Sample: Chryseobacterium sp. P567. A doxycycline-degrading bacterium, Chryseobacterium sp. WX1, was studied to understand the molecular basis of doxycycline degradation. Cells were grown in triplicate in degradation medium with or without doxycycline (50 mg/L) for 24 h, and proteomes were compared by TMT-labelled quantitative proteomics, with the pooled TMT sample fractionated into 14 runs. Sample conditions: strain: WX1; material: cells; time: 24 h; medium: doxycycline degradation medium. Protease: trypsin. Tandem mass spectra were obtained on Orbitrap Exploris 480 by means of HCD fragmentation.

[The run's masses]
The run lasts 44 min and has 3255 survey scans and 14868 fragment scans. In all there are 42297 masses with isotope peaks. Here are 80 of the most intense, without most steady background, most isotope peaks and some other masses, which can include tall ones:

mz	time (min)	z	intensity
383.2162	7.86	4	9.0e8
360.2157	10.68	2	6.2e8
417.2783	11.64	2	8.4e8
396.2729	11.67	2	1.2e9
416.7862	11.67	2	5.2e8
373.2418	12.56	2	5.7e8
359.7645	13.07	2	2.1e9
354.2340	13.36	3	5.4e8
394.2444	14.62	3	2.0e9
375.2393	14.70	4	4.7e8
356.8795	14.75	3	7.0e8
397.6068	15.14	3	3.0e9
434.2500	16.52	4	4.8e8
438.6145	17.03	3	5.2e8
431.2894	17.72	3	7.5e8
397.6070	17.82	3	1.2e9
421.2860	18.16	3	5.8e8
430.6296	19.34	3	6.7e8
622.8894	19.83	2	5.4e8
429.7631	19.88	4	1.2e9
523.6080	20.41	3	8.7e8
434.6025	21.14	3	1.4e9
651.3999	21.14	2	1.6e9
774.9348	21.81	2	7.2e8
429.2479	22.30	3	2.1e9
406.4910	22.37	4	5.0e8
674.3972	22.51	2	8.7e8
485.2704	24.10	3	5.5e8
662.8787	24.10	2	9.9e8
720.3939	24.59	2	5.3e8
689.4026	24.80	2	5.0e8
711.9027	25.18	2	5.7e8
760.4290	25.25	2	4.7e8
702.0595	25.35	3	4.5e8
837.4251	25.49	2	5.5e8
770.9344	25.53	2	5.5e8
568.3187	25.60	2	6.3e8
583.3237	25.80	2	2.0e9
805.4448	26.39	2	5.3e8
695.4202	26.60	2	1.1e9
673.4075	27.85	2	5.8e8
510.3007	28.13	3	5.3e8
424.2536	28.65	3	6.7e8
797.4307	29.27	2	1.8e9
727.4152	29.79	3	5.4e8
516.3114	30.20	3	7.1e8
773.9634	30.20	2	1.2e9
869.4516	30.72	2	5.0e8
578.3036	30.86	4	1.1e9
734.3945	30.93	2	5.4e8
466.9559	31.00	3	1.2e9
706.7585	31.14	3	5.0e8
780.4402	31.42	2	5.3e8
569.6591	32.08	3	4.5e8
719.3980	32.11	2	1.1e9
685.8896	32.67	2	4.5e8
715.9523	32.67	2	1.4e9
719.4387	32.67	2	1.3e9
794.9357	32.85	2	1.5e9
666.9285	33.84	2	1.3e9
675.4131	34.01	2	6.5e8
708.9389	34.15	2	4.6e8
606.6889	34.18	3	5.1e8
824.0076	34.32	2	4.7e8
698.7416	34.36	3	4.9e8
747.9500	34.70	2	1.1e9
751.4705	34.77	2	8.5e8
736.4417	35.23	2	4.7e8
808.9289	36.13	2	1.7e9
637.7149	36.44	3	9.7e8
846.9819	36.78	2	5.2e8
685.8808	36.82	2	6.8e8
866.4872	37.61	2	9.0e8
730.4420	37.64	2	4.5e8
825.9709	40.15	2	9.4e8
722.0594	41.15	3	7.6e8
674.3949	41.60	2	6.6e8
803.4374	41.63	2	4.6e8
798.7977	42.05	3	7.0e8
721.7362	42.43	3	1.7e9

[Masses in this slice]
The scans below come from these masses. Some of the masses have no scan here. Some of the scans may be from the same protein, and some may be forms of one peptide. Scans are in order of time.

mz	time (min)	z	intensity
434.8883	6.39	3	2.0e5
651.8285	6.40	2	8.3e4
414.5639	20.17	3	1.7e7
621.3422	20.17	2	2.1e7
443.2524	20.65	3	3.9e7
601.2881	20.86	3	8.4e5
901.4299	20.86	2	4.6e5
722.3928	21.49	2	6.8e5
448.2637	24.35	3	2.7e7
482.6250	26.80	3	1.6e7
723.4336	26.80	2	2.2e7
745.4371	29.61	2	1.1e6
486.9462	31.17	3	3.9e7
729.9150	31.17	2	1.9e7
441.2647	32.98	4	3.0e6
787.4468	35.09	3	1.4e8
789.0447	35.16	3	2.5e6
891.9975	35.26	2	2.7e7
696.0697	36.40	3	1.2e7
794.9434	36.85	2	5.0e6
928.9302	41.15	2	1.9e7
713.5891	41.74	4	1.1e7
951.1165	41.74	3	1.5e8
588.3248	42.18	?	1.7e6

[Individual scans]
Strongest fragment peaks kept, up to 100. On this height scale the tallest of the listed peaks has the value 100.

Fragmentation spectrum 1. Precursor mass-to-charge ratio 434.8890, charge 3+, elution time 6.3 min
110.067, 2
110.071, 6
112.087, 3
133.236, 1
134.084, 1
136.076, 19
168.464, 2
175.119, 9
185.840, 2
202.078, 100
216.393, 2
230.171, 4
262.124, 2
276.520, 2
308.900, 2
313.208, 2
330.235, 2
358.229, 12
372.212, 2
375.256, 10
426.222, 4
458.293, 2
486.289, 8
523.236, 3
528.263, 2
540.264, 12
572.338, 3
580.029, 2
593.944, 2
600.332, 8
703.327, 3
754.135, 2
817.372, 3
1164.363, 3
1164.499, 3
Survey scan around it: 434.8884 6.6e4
Peaks accounted for: 110.07 H immonium, 112.09 R-NH3 immonium, 136.08 Y immonium, 175.12 y1, 230.17 tag ion, 262.12 y4-NH3++, 330.24 a1, 358.23 b1, 426.22 y3, 458.29 a2, 486.29 b2, 523.24 y4-NH3, 540.26 y4, 572.34 a3, 600.33 b3, 703.33 y5, 817.37 y6
Match: [TMT6plex]-QQNYNNHR (high, 95%)

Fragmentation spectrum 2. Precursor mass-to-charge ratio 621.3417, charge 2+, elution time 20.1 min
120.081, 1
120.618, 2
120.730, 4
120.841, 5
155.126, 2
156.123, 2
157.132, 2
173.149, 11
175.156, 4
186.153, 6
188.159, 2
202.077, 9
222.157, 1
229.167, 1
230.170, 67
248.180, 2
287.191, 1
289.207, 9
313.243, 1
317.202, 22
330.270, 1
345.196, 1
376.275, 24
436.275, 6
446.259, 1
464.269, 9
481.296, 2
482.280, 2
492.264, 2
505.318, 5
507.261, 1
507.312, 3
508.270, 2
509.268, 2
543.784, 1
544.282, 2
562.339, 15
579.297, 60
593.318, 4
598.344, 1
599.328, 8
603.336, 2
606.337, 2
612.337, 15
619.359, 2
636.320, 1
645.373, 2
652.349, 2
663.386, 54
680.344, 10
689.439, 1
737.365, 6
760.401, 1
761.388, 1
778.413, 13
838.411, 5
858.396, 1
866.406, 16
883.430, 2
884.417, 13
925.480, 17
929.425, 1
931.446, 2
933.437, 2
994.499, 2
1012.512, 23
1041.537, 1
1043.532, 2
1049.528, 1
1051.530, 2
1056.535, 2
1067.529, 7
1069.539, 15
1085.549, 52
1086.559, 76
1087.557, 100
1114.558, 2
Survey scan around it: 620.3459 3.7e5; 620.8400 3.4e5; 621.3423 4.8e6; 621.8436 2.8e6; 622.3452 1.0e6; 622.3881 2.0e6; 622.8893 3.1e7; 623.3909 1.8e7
Peaks accounted for: 120.08 F immonium, 230.17 tag ion, 289.21 a1, 317.20 b1, 376.28 y1, 436.28 a2, 446.26 b2-H2O, 464.27 b2, 505.32 y2, 562.34 y3, 579.30 b3, 612.34 precursor-H2O++, 645.37 y4-H2O, 652.35 a4, 663.39 y4, 680.34 b4, 737.37 b5, 760.40 y5-H2O, 761.39 y5-NH3, 778.41 y5, 838.41 a6, 866.41 b6, 925.48 y6
Match: [TMT6plex]-SFDTGEK[TMT6plex] (very high, 99%)

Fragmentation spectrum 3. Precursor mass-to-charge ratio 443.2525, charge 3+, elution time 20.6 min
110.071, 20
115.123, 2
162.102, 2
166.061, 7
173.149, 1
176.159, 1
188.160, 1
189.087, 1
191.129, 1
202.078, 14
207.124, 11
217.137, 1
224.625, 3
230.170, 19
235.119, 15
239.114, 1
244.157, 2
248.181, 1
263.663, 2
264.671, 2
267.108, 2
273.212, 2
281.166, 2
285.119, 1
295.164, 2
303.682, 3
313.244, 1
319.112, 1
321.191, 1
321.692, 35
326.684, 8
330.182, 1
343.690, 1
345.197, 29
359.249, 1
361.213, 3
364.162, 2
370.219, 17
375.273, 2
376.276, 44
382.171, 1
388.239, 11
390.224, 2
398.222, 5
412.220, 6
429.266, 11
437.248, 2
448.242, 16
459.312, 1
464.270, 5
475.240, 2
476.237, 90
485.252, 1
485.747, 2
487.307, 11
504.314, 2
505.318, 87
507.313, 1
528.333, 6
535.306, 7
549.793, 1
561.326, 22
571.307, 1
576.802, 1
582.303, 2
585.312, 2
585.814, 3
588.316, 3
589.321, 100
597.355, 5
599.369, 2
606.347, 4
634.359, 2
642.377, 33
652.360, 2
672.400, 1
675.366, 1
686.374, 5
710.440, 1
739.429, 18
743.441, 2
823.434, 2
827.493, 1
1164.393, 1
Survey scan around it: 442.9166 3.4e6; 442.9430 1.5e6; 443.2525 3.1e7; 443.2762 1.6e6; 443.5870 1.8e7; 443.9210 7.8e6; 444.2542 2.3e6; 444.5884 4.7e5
Peaks accounted for: 110.07 H immonium, 207.12 int PH-CO, 230.17 tag ion, 235.12 int PH, 239.11 int HE-CO, 244.16 y2-H2O++, 267.11 int HE, 321.69 y3++, 345.20 b1, 359.25 y1-NH3, 361.21 y4-H2O++, 364.16 int PHE, 370.22 y4++, 376.28 y1, 412.22 b5++, 437.25 precursor-H2O+++, 448.24 a2, 476.24 b2, 487.31 y2-H2O, 505.32 y2, 561.33 a3, 571.31 b3-H2O, 589.32 b3, 642.38 y3, 686.37 b4, 739.43 y4, 823.43 b5
Match: [TMT6plex]-DMIPHEK[TMT6plex] (very high, 99%)

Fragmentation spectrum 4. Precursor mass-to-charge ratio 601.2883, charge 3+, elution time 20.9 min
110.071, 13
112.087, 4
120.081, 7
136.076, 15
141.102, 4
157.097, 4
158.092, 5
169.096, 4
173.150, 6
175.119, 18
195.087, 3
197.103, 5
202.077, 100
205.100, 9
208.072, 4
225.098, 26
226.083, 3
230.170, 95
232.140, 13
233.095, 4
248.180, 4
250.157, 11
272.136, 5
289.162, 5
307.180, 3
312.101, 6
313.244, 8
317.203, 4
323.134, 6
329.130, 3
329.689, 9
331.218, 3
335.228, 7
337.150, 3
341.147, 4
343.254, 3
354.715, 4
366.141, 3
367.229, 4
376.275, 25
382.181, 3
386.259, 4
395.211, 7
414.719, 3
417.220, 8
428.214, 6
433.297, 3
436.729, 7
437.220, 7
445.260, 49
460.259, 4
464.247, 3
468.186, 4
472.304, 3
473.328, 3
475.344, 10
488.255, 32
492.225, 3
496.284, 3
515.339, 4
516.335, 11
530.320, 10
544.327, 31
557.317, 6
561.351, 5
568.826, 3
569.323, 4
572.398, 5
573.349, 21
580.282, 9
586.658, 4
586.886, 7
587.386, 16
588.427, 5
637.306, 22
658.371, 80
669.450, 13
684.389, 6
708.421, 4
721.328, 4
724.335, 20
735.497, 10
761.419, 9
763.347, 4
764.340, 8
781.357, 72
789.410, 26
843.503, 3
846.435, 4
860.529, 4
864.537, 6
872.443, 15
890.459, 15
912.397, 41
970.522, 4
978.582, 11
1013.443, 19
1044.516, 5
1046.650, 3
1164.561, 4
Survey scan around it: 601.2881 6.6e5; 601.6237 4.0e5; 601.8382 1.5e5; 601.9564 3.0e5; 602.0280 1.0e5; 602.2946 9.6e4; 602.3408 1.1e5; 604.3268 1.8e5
Peaks accounted for: 112.09 R-NH3 immonium, 136.08 Y immonium, 158.09 y1-NH3, 175.12 y1, 205.10 int MT-CO, 230.17 tag ion, 233.10 int MT, 272.14 y2-NH3, 289.16 y2, 317.20 b1, 382.18 y7-H2O++, 417.22 y3, 445.26 b2, 516.34 a3, 544.33 b3, 580.28 y4, 637.31 y5, 658.37 b4, 724.34 y6, 761.42 a5, 763.35 y7-H2O, 781.36 y7, 789.41 b5, 872.44 b6-H2O, 890.46 b6, 912.40 y8, 1013.44 y9
Match: [TMT6plex]-SQVNMTMGSGYQNR (very high, 99%)

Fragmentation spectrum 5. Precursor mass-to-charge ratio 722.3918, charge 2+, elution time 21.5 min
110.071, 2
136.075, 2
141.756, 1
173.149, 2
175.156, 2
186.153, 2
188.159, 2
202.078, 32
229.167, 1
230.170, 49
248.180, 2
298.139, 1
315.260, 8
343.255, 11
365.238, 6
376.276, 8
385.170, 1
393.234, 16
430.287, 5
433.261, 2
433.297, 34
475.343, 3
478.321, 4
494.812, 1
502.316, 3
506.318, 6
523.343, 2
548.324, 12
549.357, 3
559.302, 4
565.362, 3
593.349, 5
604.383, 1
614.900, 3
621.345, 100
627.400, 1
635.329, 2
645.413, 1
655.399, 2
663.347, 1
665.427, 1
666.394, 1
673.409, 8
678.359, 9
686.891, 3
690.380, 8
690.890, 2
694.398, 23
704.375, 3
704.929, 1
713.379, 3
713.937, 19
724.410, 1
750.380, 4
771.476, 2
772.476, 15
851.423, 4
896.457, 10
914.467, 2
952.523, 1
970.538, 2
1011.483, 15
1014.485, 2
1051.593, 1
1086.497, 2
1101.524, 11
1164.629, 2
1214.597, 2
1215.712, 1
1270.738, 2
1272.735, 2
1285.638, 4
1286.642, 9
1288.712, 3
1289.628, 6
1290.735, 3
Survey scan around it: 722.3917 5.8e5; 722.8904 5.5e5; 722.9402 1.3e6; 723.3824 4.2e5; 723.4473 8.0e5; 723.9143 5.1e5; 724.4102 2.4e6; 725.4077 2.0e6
Peaks accounted for: 136.08 Y immonium, 230.17 tag ion, 315.26 a1, 343.26 b1, 376.28 y1, 430.29 b2, 433.30 y2, 548.32 y3, 593.35 b3, 663.35 y4, 694.40 b4, 713.38 precursor-H2O++, 750.38 y5, 851.42 y6, 896.46 b6, 1011.48 b7, 1014.49 y7, 1101.52 y8
Match: [TMT6plex]-ISYTSDN[Deamidated]GK[TMT6plex] (very high, 99%)

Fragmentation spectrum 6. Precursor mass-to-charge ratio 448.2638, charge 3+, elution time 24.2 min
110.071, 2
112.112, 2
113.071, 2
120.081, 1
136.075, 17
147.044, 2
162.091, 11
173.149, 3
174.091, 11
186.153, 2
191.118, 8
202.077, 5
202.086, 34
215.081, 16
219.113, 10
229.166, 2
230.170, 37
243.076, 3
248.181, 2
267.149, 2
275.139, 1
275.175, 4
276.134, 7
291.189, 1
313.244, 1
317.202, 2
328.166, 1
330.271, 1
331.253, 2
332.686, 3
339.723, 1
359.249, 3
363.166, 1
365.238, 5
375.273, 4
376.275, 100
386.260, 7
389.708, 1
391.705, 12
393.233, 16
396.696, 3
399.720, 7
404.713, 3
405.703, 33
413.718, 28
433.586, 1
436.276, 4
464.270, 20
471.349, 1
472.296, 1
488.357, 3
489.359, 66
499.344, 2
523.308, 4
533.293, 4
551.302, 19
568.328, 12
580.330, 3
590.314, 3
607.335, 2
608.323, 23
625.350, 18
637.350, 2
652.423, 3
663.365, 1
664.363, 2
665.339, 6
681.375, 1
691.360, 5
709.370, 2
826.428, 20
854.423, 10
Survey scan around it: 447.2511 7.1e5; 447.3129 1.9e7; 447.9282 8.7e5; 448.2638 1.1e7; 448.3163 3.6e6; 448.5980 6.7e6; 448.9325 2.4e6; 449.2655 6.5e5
Peaks accounted for: 136.08 Y immonium, 230.17 tag ion, 359.25 y1-NH3, 365.24 a1, 376.28 y1, 393.23 b1, 436.28 a2, 464.27 b2, 471.35 y2-H2O, 489.36 y2, 523.31 a3, 533.29 b3-H2O, 551.30 b3, 580.33 a4, 590.31 b4-H2O, 608.32 b4, 652.42 y3, 663.37 a5, 691.36 b5, 826.43 a6, 854.42 b6
Match: [TMT6plex]-YASGT[Dehydrated]YIK[TMT6plex] (high, 85%) or something unlisted (very low, 15%)

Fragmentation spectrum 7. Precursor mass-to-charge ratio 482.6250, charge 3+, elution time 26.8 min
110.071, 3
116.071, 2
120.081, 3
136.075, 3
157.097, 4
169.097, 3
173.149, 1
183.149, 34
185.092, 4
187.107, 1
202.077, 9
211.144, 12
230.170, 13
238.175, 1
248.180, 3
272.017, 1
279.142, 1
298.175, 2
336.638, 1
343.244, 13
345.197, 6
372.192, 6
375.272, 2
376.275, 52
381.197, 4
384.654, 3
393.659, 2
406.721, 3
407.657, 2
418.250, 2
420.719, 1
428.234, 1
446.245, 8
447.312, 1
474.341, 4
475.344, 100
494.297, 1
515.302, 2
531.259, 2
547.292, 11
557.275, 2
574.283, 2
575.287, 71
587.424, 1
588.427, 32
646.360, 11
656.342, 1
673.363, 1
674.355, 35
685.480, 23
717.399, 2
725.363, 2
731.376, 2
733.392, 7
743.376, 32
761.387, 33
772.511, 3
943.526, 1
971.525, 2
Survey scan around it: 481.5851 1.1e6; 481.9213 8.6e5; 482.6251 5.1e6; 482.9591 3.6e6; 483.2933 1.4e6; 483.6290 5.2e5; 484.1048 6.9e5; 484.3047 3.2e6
Peaks accounted for: 157.10 int SP-CO, 169.10 int VS-H2O, 183.15 int PI-CO, 185.09 int SP, 187.11 int VS, 211.14 int PI, 230.17 tag ion, 238.18 y2++, 298.18 int SPI, 343.24 y4++, 345.20 b1, 376.28 y1, 418.25 a2, 428.23 b2-H2O, 446.25 b2, 475.34 y2, 547.29 a3, 557.28 b3-H2O, 575.29 b3, 588.43 y3, 646.36 a4, 656.34 b4-H2O, 674.36 b4, 685.48 y4, 733.39 a5, 743.38 b5-H2O, 761.39 b5, 772.51 y5, 943.53 a7, 971.53 b7
Match: [TMT6plex]-DTEVSPIVK[TMT6plex] (very high, 99%)

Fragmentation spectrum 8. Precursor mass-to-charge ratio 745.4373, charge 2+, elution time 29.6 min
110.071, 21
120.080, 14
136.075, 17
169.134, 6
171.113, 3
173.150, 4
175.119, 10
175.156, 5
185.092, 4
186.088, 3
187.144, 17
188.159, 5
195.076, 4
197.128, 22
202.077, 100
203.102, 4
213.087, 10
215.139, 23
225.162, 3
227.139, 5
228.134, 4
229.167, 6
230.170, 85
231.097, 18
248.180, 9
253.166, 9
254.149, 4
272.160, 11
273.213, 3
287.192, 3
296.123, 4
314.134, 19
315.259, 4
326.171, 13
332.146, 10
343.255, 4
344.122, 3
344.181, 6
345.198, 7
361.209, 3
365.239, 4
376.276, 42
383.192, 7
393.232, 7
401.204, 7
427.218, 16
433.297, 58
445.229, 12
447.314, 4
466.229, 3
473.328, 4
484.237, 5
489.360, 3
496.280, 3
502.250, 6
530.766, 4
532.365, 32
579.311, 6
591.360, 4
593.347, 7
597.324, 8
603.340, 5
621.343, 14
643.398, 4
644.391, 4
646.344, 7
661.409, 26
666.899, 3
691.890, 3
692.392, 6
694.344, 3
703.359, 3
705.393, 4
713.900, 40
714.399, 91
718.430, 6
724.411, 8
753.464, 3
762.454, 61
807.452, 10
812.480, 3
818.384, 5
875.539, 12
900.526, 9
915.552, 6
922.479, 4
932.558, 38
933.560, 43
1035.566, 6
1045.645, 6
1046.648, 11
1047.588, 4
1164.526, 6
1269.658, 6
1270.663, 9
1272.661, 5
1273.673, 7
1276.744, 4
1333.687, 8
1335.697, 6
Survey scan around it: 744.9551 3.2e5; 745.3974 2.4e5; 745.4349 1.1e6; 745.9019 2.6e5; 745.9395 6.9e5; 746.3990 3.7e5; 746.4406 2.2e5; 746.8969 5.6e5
Peaks accounted for: 187.14 a2, 197.13 b2-H2O, 215.14 b2, 230.17 tag ion, 254.15 int TLG-H2O, 272.16 int TLG, 314.13 int TET-H2O, 326.17 b3-H2O, 332.15 int TET, 344.18 b3, 376.28 y1, 401.20 int ETLG, 427.22 b4-H2O, 433.30 y2, 445.23 b4, 532.37 y3, 597.32 b6-H2O, 643.40 y4-H2O, 661.41 y4, 762.45 y5, 875.54 y6, 932.56 y7, 933.56 y7 iso1, 1045.65 y8
Match: ITETLGITEVGK[TMT6plex] (very high, 99%)

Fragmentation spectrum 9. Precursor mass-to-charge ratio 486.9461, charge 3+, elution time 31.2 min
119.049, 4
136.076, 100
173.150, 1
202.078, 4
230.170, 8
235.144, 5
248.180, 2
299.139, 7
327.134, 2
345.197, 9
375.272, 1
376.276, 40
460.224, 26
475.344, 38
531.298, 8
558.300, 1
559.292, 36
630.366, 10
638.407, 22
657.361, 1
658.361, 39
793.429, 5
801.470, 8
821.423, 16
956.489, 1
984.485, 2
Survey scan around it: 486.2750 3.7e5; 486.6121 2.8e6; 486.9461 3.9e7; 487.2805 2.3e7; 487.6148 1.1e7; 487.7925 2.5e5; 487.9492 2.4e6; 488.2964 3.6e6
Peaks accounted for: 136.08 Y immonium, 230.17 tag ion, 299.14 int YY-CO, 327.13 int YY, 345.20 b1, 376.28 y1, 460.22 b2, 475.34 y2, 531.30 a3, 559.29 b3, 630.37 a4, 638.41 y3, 658.36 b4, 793.43 a5, 801.47 y4, 821.42 b5, 956.49 a6, 984.49 b6
Match: [TMT6plex]-N[Deamidated]DVVYYVK[TMT6plex] (very high, 99%)

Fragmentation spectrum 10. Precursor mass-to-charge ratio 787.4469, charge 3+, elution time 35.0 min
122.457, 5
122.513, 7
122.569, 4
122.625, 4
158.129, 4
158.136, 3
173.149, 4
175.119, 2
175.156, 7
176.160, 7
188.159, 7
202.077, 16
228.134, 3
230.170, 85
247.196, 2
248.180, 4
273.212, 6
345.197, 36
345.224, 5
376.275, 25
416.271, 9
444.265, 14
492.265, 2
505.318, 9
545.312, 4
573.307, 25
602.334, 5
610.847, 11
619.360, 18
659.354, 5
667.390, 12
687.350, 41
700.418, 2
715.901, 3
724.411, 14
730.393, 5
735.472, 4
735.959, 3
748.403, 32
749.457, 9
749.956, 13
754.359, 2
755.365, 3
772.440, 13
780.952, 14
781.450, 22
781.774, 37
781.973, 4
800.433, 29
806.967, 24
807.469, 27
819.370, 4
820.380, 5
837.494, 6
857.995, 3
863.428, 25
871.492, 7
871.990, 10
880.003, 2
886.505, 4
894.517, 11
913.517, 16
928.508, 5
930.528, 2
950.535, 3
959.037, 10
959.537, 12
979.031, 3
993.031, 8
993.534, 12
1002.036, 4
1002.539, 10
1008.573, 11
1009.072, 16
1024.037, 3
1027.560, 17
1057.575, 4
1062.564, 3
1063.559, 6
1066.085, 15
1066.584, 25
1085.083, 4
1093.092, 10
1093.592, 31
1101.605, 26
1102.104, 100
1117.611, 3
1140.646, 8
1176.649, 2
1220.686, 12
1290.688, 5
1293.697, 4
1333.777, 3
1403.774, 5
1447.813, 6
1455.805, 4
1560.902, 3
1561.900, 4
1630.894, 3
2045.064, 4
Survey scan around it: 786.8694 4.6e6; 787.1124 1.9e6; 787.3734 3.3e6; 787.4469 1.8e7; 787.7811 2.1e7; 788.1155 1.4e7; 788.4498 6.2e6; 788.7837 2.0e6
Peaks accounted for: 228.13 int NI, 230.17 tag ion, 345.20 b1, 376.28 y1, 416.27 a2, 444.27 b2, 505.32 y2, 545.31 a3, 573.31 b3, 602.33 y3-NH3, 610.85 y6++, 619.36 y3, 659.35 a4, 667.39 y7++, 687.35 b4, 700.42 int NIK[TMT6plex]D, 715.90 y8-NH3++, 724.41 y8++, 730.39 y4-H2O, 748.40 y4, 749.46 b9++, 749.96 b9++ iso1, 772.44 y9-NH3++, 780.95 y9++, 781.45 precursor-H2O+++, 781.77 precursor-NH3+++, 800.43 b5, 806.97 b10++, 807.47 b10++ iso1, 837.49 y10++, 863.43 y5, 871.49 b11++, 871.99 b11++ iso1, 894.52 y11++, 913.52 b6, 928.51 b12++, 959.04 y12++, 959.54 y12++ iso1, 993.03 b13++, 993.53 b13++ iso1, 1008.57 y13++, 1009.07 y13++ iso1, 1027.56 b7, 1140.65 b8, 1220.69 y6, 1333.78 y7, 1447.81 y8, 1560.90 y9, 1561.90 y9 iso1
Match: [TMT6plex]-DVENILNIK[TMT6plex]DENEK[TMT6plex] (low, 60%) or [TMT6plex]-DVENLLNIK[TMT6plex]DENEK[TMT6plex] (low, 40%)

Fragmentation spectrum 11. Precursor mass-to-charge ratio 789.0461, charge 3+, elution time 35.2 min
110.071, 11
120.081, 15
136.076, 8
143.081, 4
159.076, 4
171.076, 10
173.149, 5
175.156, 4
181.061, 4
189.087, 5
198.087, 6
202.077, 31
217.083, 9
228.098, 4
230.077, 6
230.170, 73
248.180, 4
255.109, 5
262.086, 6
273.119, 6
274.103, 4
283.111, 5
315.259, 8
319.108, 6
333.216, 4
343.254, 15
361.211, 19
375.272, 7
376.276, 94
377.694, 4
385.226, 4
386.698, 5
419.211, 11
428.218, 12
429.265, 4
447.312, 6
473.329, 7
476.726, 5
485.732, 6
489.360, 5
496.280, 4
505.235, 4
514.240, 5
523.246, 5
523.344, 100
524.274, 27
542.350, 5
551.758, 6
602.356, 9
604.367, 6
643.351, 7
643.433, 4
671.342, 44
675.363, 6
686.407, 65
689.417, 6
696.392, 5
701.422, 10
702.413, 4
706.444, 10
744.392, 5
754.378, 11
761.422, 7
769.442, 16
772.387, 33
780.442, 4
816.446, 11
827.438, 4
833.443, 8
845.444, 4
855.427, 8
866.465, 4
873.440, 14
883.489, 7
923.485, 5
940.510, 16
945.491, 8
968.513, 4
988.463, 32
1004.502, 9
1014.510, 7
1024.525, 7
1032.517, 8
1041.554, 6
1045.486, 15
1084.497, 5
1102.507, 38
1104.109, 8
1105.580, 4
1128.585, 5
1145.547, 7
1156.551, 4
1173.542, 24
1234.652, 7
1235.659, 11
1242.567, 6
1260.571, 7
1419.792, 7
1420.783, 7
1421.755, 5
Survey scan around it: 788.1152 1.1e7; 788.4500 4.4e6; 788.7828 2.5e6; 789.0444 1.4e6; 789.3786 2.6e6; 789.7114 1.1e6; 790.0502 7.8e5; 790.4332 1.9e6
Peaks accounted for: 120.08 F immonium, 136.08 Y immonium, 159.08 int AS, 171.08 int ST-H2O, 189.09 int ST, 217.08 int TN[Deamidated], 230.08 int N[Deamidated]GG, 230.17 tag ion, 255.11 int TGN-H2O, 262.09 int NM[Oxidation], 273.12 int TGN, 274.10 int TN[Deamidated]G, 319.11 int GNM[Oxidation], 333.22 a1, 361.21 b1, 376.28 y1, 496.28 a2, 523.34 y2, 524.27 b2, 643.35 a3, 671.34 b3, 686.41 y3, 744.39 a4, 754.38 b4-H2O, 769.44 y4-CH4SO, 772.39 b4, 833.44 y4, 845.44 a5, 855.43 b5-H2O, 873.44 b5, 883.49 y5-CH4SO, 940.51 y6-CH4SO, 988.46 b6, 1004.50 y6, 1041.55 y7-CH4SO, 1045.49 b7, 1084.50 b8-H2O, 1102.51 b8, 1128.59 y8-CH4SO, 1145.55 a9, 1173.54 b9, 1242.57 b10-H2O, 1260.57 b10
Match: [TMT6plex]-MYFTTN[Deamidated]GGASTGNM[Oxidation]YFK[TMT6plex] (very high, 99%)

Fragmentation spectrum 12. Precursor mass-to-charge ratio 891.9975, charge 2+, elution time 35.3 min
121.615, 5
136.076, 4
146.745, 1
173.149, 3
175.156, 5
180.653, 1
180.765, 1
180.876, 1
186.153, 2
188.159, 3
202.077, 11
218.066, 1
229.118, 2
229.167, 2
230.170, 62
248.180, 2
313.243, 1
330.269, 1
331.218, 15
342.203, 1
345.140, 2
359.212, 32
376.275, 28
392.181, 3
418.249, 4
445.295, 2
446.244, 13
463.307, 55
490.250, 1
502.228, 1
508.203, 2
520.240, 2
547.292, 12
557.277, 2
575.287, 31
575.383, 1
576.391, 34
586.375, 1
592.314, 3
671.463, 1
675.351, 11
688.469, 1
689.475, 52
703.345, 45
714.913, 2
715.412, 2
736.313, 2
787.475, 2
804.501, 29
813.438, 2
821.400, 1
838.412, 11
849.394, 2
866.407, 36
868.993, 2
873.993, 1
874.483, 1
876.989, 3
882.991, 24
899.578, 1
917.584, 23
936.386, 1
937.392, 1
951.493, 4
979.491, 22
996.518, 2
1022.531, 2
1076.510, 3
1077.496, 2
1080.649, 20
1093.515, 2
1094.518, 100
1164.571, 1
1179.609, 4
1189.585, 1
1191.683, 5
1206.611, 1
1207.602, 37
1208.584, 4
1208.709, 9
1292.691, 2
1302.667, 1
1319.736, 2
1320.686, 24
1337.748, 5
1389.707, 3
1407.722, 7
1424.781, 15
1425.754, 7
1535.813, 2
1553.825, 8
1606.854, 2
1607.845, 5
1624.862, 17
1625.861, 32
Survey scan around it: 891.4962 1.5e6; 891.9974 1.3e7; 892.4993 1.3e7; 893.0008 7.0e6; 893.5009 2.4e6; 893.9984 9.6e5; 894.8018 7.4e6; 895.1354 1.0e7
Peaks accounted for: 136.08 Y immonium, 229.12 int LD, 230.17 tag ion, 331.22 a1, 342.20 int LDI, 345.14 int SEQ, 359.21 b1, 376.28 y1, 392.18 int YLD, 418.25 a2, 445.30 y2-H2O, 446.24 b2, 463.31 y2, 508.20 int SEQY, 520.24 int QYLD, 547.29 a3, 557.28 b3-H2O, 575.29 b3, 576.39 y3, 671.46 y4-H2O, 675.35 a4, 689.48 y4, 703.35 b4, 787.48 y5-NH3, 804.50 y5, 838.41 a5, 866.41 b5, 882.99 precursor-H2O++, 899.58 y6-H2O, 917.58 y6, 951.49 a6, 979.49 b6, 1076.51 b7-H2O, 1077.50 b7-NH3, 1080.65 y7, 1094.52 b7, 1179.61 a8, 1189.59 b8-H2O, 1191.68 y8-NH3, 1207.60 b8, 1208.71 y8, 1292.69 a9, 1302.67 b9-H2O, 1319.74 y9-H2O, 1320.69 b9, 1337.75 y9, 1389.71 b10-H2O, 1407.72 b10, 1424.78 y10
Match: [TMT6plex]-ESEQYLDIISK[TMT6plex] (very high, 99%)

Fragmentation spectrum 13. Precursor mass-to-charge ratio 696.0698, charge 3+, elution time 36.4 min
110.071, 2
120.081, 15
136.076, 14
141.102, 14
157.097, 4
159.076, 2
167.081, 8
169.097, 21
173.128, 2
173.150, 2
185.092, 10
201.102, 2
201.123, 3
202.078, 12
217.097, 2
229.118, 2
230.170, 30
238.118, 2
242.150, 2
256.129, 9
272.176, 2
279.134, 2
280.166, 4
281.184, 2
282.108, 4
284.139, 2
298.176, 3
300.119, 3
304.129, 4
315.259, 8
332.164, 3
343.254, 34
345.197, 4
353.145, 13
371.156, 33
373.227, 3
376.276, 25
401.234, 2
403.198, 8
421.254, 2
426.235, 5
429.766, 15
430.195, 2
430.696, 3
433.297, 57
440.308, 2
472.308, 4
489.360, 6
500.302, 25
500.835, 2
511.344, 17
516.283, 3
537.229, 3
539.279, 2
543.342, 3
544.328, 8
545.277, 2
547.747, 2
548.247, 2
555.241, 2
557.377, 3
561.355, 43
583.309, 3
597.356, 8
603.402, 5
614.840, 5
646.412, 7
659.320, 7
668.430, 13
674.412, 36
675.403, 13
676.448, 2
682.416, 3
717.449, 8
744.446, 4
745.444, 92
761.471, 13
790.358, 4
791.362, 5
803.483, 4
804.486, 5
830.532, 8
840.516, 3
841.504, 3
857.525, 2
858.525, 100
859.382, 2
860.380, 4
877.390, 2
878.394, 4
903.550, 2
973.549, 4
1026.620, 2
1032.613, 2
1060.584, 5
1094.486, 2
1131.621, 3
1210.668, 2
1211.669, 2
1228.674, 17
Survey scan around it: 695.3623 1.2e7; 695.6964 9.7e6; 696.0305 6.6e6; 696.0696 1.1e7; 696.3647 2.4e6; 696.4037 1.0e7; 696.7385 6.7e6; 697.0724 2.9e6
Peaks accounted for: 136.08 Y immonium, 141.10 int PA-CO, 157.10 int PS-CO, 159.08 int AS, 167.08 int PS-H2O, 169.10 int PA, 173.13 int SL-CO, 185.09 int PS, 201.12 int SL, 230.17 tag ion, 238.12 int PAS-H2O, 242.15 int LQ, 256.13 int PAS, 280.17 int PSL-H2O, 281.18 y3++, 282.11 int SDP-H2O, 298.18 int PSL, 300.12 int SDP, 315.26 a1, 343.25 b1, 371.16 int PASD, 376.28 y1, 403.20 int PAYA, 421.25 y6-NH3++, 426.24 int PSLQ, 429.77 y6++, 433.30 y2, 440.31 b2, 511.34 b3, 516.28 int PAYAI, 543.34 y3-H2O, 544.33 y3-NH3, 555.24 int PASDPS, 561.36 y3, 614.84 y10++, 646.41 a4, 674.41 b4, 717.45 a5, 744.45 y5-NH3, 745.44 b5, 761.47 y5, 830.53 a6, 840.52 b6-H2O, 841.50 y6-NH3, 858.53 b6, 973.55 y7, 1026.62 b8, 1060.58 y8, 1131.62 y9, 1210.67 b10-H2O, 1211.67 b10-H2O iso1, 1228.67 b10
Match: [TMT6plex]-LPAYAIPASDPSLQGK[TMT6plex] (very high, 99%)

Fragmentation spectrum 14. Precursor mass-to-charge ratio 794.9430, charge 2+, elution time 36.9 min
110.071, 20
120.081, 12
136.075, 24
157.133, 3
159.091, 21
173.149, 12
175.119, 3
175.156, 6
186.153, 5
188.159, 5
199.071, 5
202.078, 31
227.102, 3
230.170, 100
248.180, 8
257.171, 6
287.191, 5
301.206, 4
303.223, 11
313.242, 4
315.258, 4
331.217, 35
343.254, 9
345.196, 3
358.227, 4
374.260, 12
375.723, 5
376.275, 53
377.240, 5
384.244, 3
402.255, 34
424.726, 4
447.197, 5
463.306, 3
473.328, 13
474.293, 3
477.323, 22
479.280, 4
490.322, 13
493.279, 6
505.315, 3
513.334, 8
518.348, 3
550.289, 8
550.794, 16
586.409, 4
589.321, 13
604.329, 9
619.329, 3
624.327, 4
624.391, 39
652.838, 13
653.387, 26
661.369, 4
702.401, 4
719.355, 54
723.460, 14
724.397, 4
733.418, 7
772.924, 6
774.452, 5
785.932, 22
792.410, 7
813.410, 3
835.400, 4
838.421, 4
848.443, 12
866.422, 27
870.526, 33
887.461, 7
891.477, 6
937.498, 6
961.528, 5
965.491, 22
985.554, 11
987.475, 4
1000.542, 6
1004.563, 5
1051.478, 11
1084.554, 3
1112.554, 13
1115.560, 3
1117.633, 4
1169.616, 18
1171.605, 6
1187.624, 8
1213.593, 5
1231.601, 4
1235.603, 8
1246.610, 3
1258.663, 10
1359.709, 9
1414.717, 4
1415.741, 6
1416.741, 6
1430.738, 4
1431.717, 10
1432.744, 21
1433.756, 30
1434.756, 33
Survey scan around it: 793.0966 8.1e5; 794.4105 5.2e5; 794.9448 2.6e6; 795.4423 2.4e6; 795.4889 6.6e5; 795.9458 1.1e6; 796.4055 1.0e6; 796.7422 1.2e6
Peaks accounted for: 120.08 F immonium, 159.09 W immonium, 230.17 tag ion, 303.22 a1, 331.22 b1, 374.26 a2, 376.28 y1, 384.24 b2-H2O, 402.26 b2, 477.32 y2, 493.28 y6++, 604.33 b3, 624.39 y3, 719.36 b4, 723.46 y4, 785.93 precursor-H2O++, 866.42 b5, 870.53 y5, 937.50 a6, 965.49 b6, 985.55 y6, 1112.55 b7, 1169.62 y7-H2O, 1187.62 y7, 1258.66 y8
Match: [TMT6plex]-TAW[Oxidation]DFVFTK[TMT6plex] (high, 90%)

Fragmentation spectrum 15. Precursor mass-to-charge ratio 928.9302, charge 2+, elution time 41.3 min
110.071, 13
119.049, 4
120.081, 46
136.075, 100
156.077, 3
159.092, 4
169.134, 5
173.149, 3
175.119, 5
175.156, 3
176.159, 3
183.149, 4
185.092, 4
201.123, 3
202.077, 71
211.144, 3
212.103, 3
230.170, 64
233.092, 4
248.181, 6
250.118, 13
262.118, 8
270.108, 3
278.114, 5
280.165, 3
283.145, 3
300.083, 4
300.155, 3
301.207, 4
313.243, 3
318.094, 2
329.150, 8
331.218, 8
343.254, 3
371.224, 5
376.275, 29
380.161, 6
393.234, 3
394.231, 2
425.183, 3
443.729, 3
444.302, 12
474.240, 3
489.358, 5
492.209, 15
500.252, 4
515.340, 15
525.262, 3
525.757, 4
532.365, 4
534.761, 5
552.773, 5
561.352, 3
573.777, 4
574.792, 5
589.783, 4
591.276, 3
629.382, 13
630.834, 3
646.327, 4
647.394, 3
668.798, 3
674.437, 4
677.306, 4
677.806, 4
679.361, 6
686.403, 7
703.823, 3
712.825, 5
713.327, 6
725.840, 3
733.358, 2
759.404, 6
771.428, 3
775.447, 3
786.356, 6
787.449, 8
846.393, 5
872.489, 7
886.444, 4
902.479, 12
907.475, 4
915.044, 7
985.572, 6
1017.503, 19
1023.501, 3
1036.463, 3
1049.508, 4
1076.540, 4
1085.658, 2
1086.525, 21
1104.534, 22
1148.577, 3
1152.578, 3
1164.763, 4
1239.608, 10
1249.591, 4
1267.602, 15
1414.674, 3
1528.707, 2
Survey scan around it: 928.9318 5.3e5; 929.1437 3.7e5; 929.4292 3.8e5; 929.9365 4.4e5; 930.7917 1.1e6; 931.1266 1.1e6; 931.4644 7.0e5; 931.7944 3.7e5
Peaks accounted for: 120.08 F immonium, 136.08 Y immonium, 230.17 tag ion, 300.08 int DDS-H2O, 318.09 int DDS, 329.15 y2, 331.22 b1, 425.18 y3-H2O, 444.30 b2, 515.34 b3, 629.38 b4, 686.40 b5, 787.45 b6, 902.48 b7, 1017.50 b8, 1076.54 a9, 1086.53 b9-H2O, 1104.53 b9, 1239.61 a10, 1249.59 b10-H2O, 1267.60 b10, 1414.67 b11, 1528.71 b12
Match: [TMT6plex]-TIANGTDDSYFNYF (very high, 99%)

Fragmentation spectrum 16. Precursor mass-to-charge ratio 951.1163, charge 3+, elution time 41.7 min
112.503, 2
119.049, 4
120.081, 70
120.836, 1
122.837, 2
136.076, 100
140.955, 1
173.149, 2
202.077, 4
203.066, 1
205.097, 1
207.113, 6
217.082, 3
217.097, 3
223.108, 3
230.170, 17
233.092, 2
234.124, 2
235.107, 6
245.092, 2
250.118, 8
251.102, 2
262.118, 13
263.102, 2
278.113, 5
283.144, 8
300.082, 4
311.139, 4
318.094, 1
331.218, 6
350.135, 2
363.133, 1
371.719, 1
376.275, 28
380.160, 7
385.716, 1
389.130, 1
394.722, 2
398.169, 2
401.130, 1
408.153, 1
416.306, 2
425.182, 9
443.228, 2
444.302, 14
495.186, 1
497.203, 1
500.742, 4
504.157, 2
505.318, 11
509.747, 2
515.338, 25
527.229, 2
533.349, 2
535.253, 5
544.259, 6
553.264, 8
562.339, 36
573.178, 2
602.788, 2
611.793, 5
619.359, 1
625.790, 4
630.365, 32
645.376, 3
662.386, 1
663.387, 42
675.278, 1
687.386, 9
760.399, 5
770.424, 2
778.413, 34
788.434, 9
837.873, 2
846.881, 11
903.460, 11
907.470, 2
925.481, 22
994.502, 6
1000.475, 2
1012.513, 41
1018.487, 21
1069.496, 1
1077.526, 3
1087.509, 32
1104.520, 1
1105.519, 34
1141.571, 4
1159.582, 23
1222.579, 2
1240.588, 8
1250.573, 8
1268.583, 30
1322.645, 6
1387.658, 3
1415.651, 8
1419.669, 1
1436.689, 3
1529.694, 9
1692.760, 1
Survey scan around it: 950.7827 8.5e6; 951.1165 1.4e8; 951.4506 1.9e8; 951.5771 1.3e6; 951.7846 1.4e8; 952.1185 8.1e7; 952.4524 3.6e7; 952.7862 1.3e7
Compared with scan 15, the neutral mass is about 994.48 Da heavier. The peaks in common include that scan's b1, b2 and b3.
Peaks accounted for: 120.08 F immonium, 136.08 Y immonium, 203.07 int DS, 207.11 int FS-CO, 217.08 int TD, 217.10 int FS-H2O, 223.11 int SY-CO, 230.17 tag ion, 233.09 int SY-H2O, 234.12 int FN-CO, 235.11 int FS, 250.12 int NY-CO, 251.10 int SY, 262.12 int FN, 263.10 int FD, 278.11 int NY, 283.14 int YF-CO, 300.08 int DDS-H2O, 311.14 int YF, 318.09 int DDS, 331.22 b1, 350.14 int SFD, 376.28 y1, 380.16 int SYF-H2O, 389.13 int N[Deamidated]GTD, 398.17 int SYF, 416.31 a2, 425.18 int YFN, 444.30 b2, 497.20 int FSFD, 505.32 y2, 515.34 b3, 562.34 y3, 630.37 b4, 645.38 y4-H2O, 663.39 y4, 687.39 b5, 760.40 y5-H2O, 770.42 b6-H2O, 778.41 y5, 788.43 b6, 903.46 b7, 907.47 y6-H2O, 925.48 y6, 994.50 y7-H2O, 1000.48 b8-H2O, 1012.51 y7, 1018.49 b8, 1077.53 a9, 1087.51 b9-H2O, 1105.52 b9, 1141.57 y8-H2O, 1159.58 y8, 1240.59 a10, 1250.57 b10-H2O, 1268.58 b10, 1322.65 y9, 1387.66 a11, 1415.65 b11, 1419.67 y10-NH3, 1436.69 y10, 1529.69 b12, 1692.76 b13
Match: [TMT6plex]-TIAN[Deamidated]GTDDSYFNYFSFDTGEK[TMT6plex] (very high, 99%)

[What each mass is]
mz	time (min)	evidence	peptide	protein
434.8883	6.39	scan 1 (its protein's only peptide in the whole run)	[TMT6plex]-QQNYNNHR	Uncharacterized protein (A0A411DIQ0) (rests on one peptide)
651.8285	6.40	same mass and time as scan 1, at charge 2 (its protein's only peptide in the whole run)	[TMT6plex]-QQNYNNHR	Uncharacterized protein (A0A411DIQ0) (rests on one peptide)
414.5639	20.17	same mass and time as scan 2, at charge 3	[TMT6plex]-SFDTGEK[TMT6plex]	T9SS type A sorting domain-containing protein (A0A411DLN1)
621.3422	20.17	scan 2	[TMT6plex]-SFDTGEK[TMT6plex]	T9SS type A sorting domain-containing protein (A0A411DLN1)
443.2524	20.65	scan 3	[TMT6plex]-DMIPHEK[TMT6plex]	PhoH-like protein (A0A1Z3W0U7)
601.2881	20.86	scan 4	[TMT6plex]-SQVNMTMGSGYQNR	T9SS type A sorting domain-containing protein (A0A411DLN1)
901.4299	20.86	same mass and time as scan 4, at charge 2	[TMT6plex]-SQVNMTMGSGYQNR	T9SS type A sorting domain-containing protein (A0A411DLN1)
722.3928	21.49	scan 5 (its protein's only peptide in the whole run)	[TMT6plex]-ISYTSDN[Deamidated]GK[TMT6plex]	Porin (A0A411DQZ5) (rests on one peptide)
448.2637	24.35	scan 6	[TMT6plex]-YASGT[Dehydrated]YIK[TMT6plex]	T9SS type A sorting domain-containing protein (A0A411DLN1)
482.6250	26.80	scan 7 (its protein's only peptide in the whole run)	[TMT6plex]-DTEVSPIVK[TMT6plex]	PorT family protein (A0A411DPB4) (rests on one peptide)
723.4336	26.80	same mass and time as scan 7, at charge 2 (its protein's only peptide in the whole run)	[TMT6plex]-DTEVSPIVK[TMT6plex]	PorT family protein (A0A411DPB4) (rests on one peptide)
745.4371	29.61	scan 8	ITETLGITEVGK[TMT6plex]	T9SS type A sorting domain-containing protein (A0A411DLN1)
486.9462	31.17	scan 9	[TMT6plex]-N[Deamidated]DVVYYVK[TMT6plex]	T9SS type A sorting domain-containing protein (A0A411DLN1)
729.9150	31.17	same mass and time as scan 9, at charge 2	[TMT6plex]-N[Deamidated]DVVYYVK[TMT6plex]	T9SS type A sorting domain-containing protein (A0A411DLN1)
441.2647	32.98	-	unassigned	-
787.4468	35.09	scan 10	[TMT6plex]-DVENILNIK[TMT6plex]DENEK[TMT6plex] (I or L uncertain)	PhoH-like protein (A0A1Z3W0U7)
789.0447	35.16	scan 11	[TMT6plex]-MYFTTN[Deamidated]GGASTGNM[Oxidation]YFK[TMT6plex]	T9SS type A sorting domain-containing protein (A0A411DLN1)
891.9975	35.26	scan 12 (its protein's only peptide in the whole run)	[TMT6plex]-ESEQYLDIISK[TMT6plex]	Erythromycin biosynthesis protein CIII-like C-terminal domain-containing protein (A0A411DKM4) (rests on one peptide)
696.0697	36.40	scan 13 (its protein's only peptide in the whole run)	[TMT6plex]-LPAYAIPASDPSLQGK[TMT6plex]	SusD/RagB family nutrient-binding outer membrane lipoprotein (A0A411DRG6) (rests on one peptide)
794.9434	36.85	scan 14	[TMT6plex]-TAW[Oxidation]DFVFTK[TMT6plex]	T9SS type A sorting domain-containing protein (A0A411DLN1)
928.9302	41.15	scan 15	[TMT6plex]-TIANGTDDSYFNYF	T9SS type A sorting domain-containing protein (A0A411DLN1)
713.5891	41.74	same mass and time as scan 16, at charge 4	[TMT6plex]-TIAN[Deamidated]GTDDSYFNYFSFDTGEK[TMT6plex]	T9SS type A sorting domain-containing protein (A0A411DLN1)
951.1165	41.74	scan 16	[TMT6plex]-TIAN[Deamidated]GTDDSYFNYFSFDTGEK[TMT6plex]	T9SS type A sorting domain-containing protein (A0A411DLN1)
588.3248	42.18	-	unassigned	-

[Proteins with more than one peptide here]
- Scans 2, 4, 6, 8, 9, 11, 14, 15 and 16: 9 peptides of T9SS type A sorting domain-containing protein (EU348_08870, A0A411DLN1, Chryseobacterium indologenes). These scans cover residues 29-42, 160-167, 196-216, 225-233, 297-304, 312-328 and 332-343 of its 430 residues.
- Scans 3 and 10: 2 peptides of PhoH-like protein (EG352_04370, A0A1Z3W0U7, Chryseobacterium indologenes). These scans cover residues 76-89 and 194-200 of its 320 residues.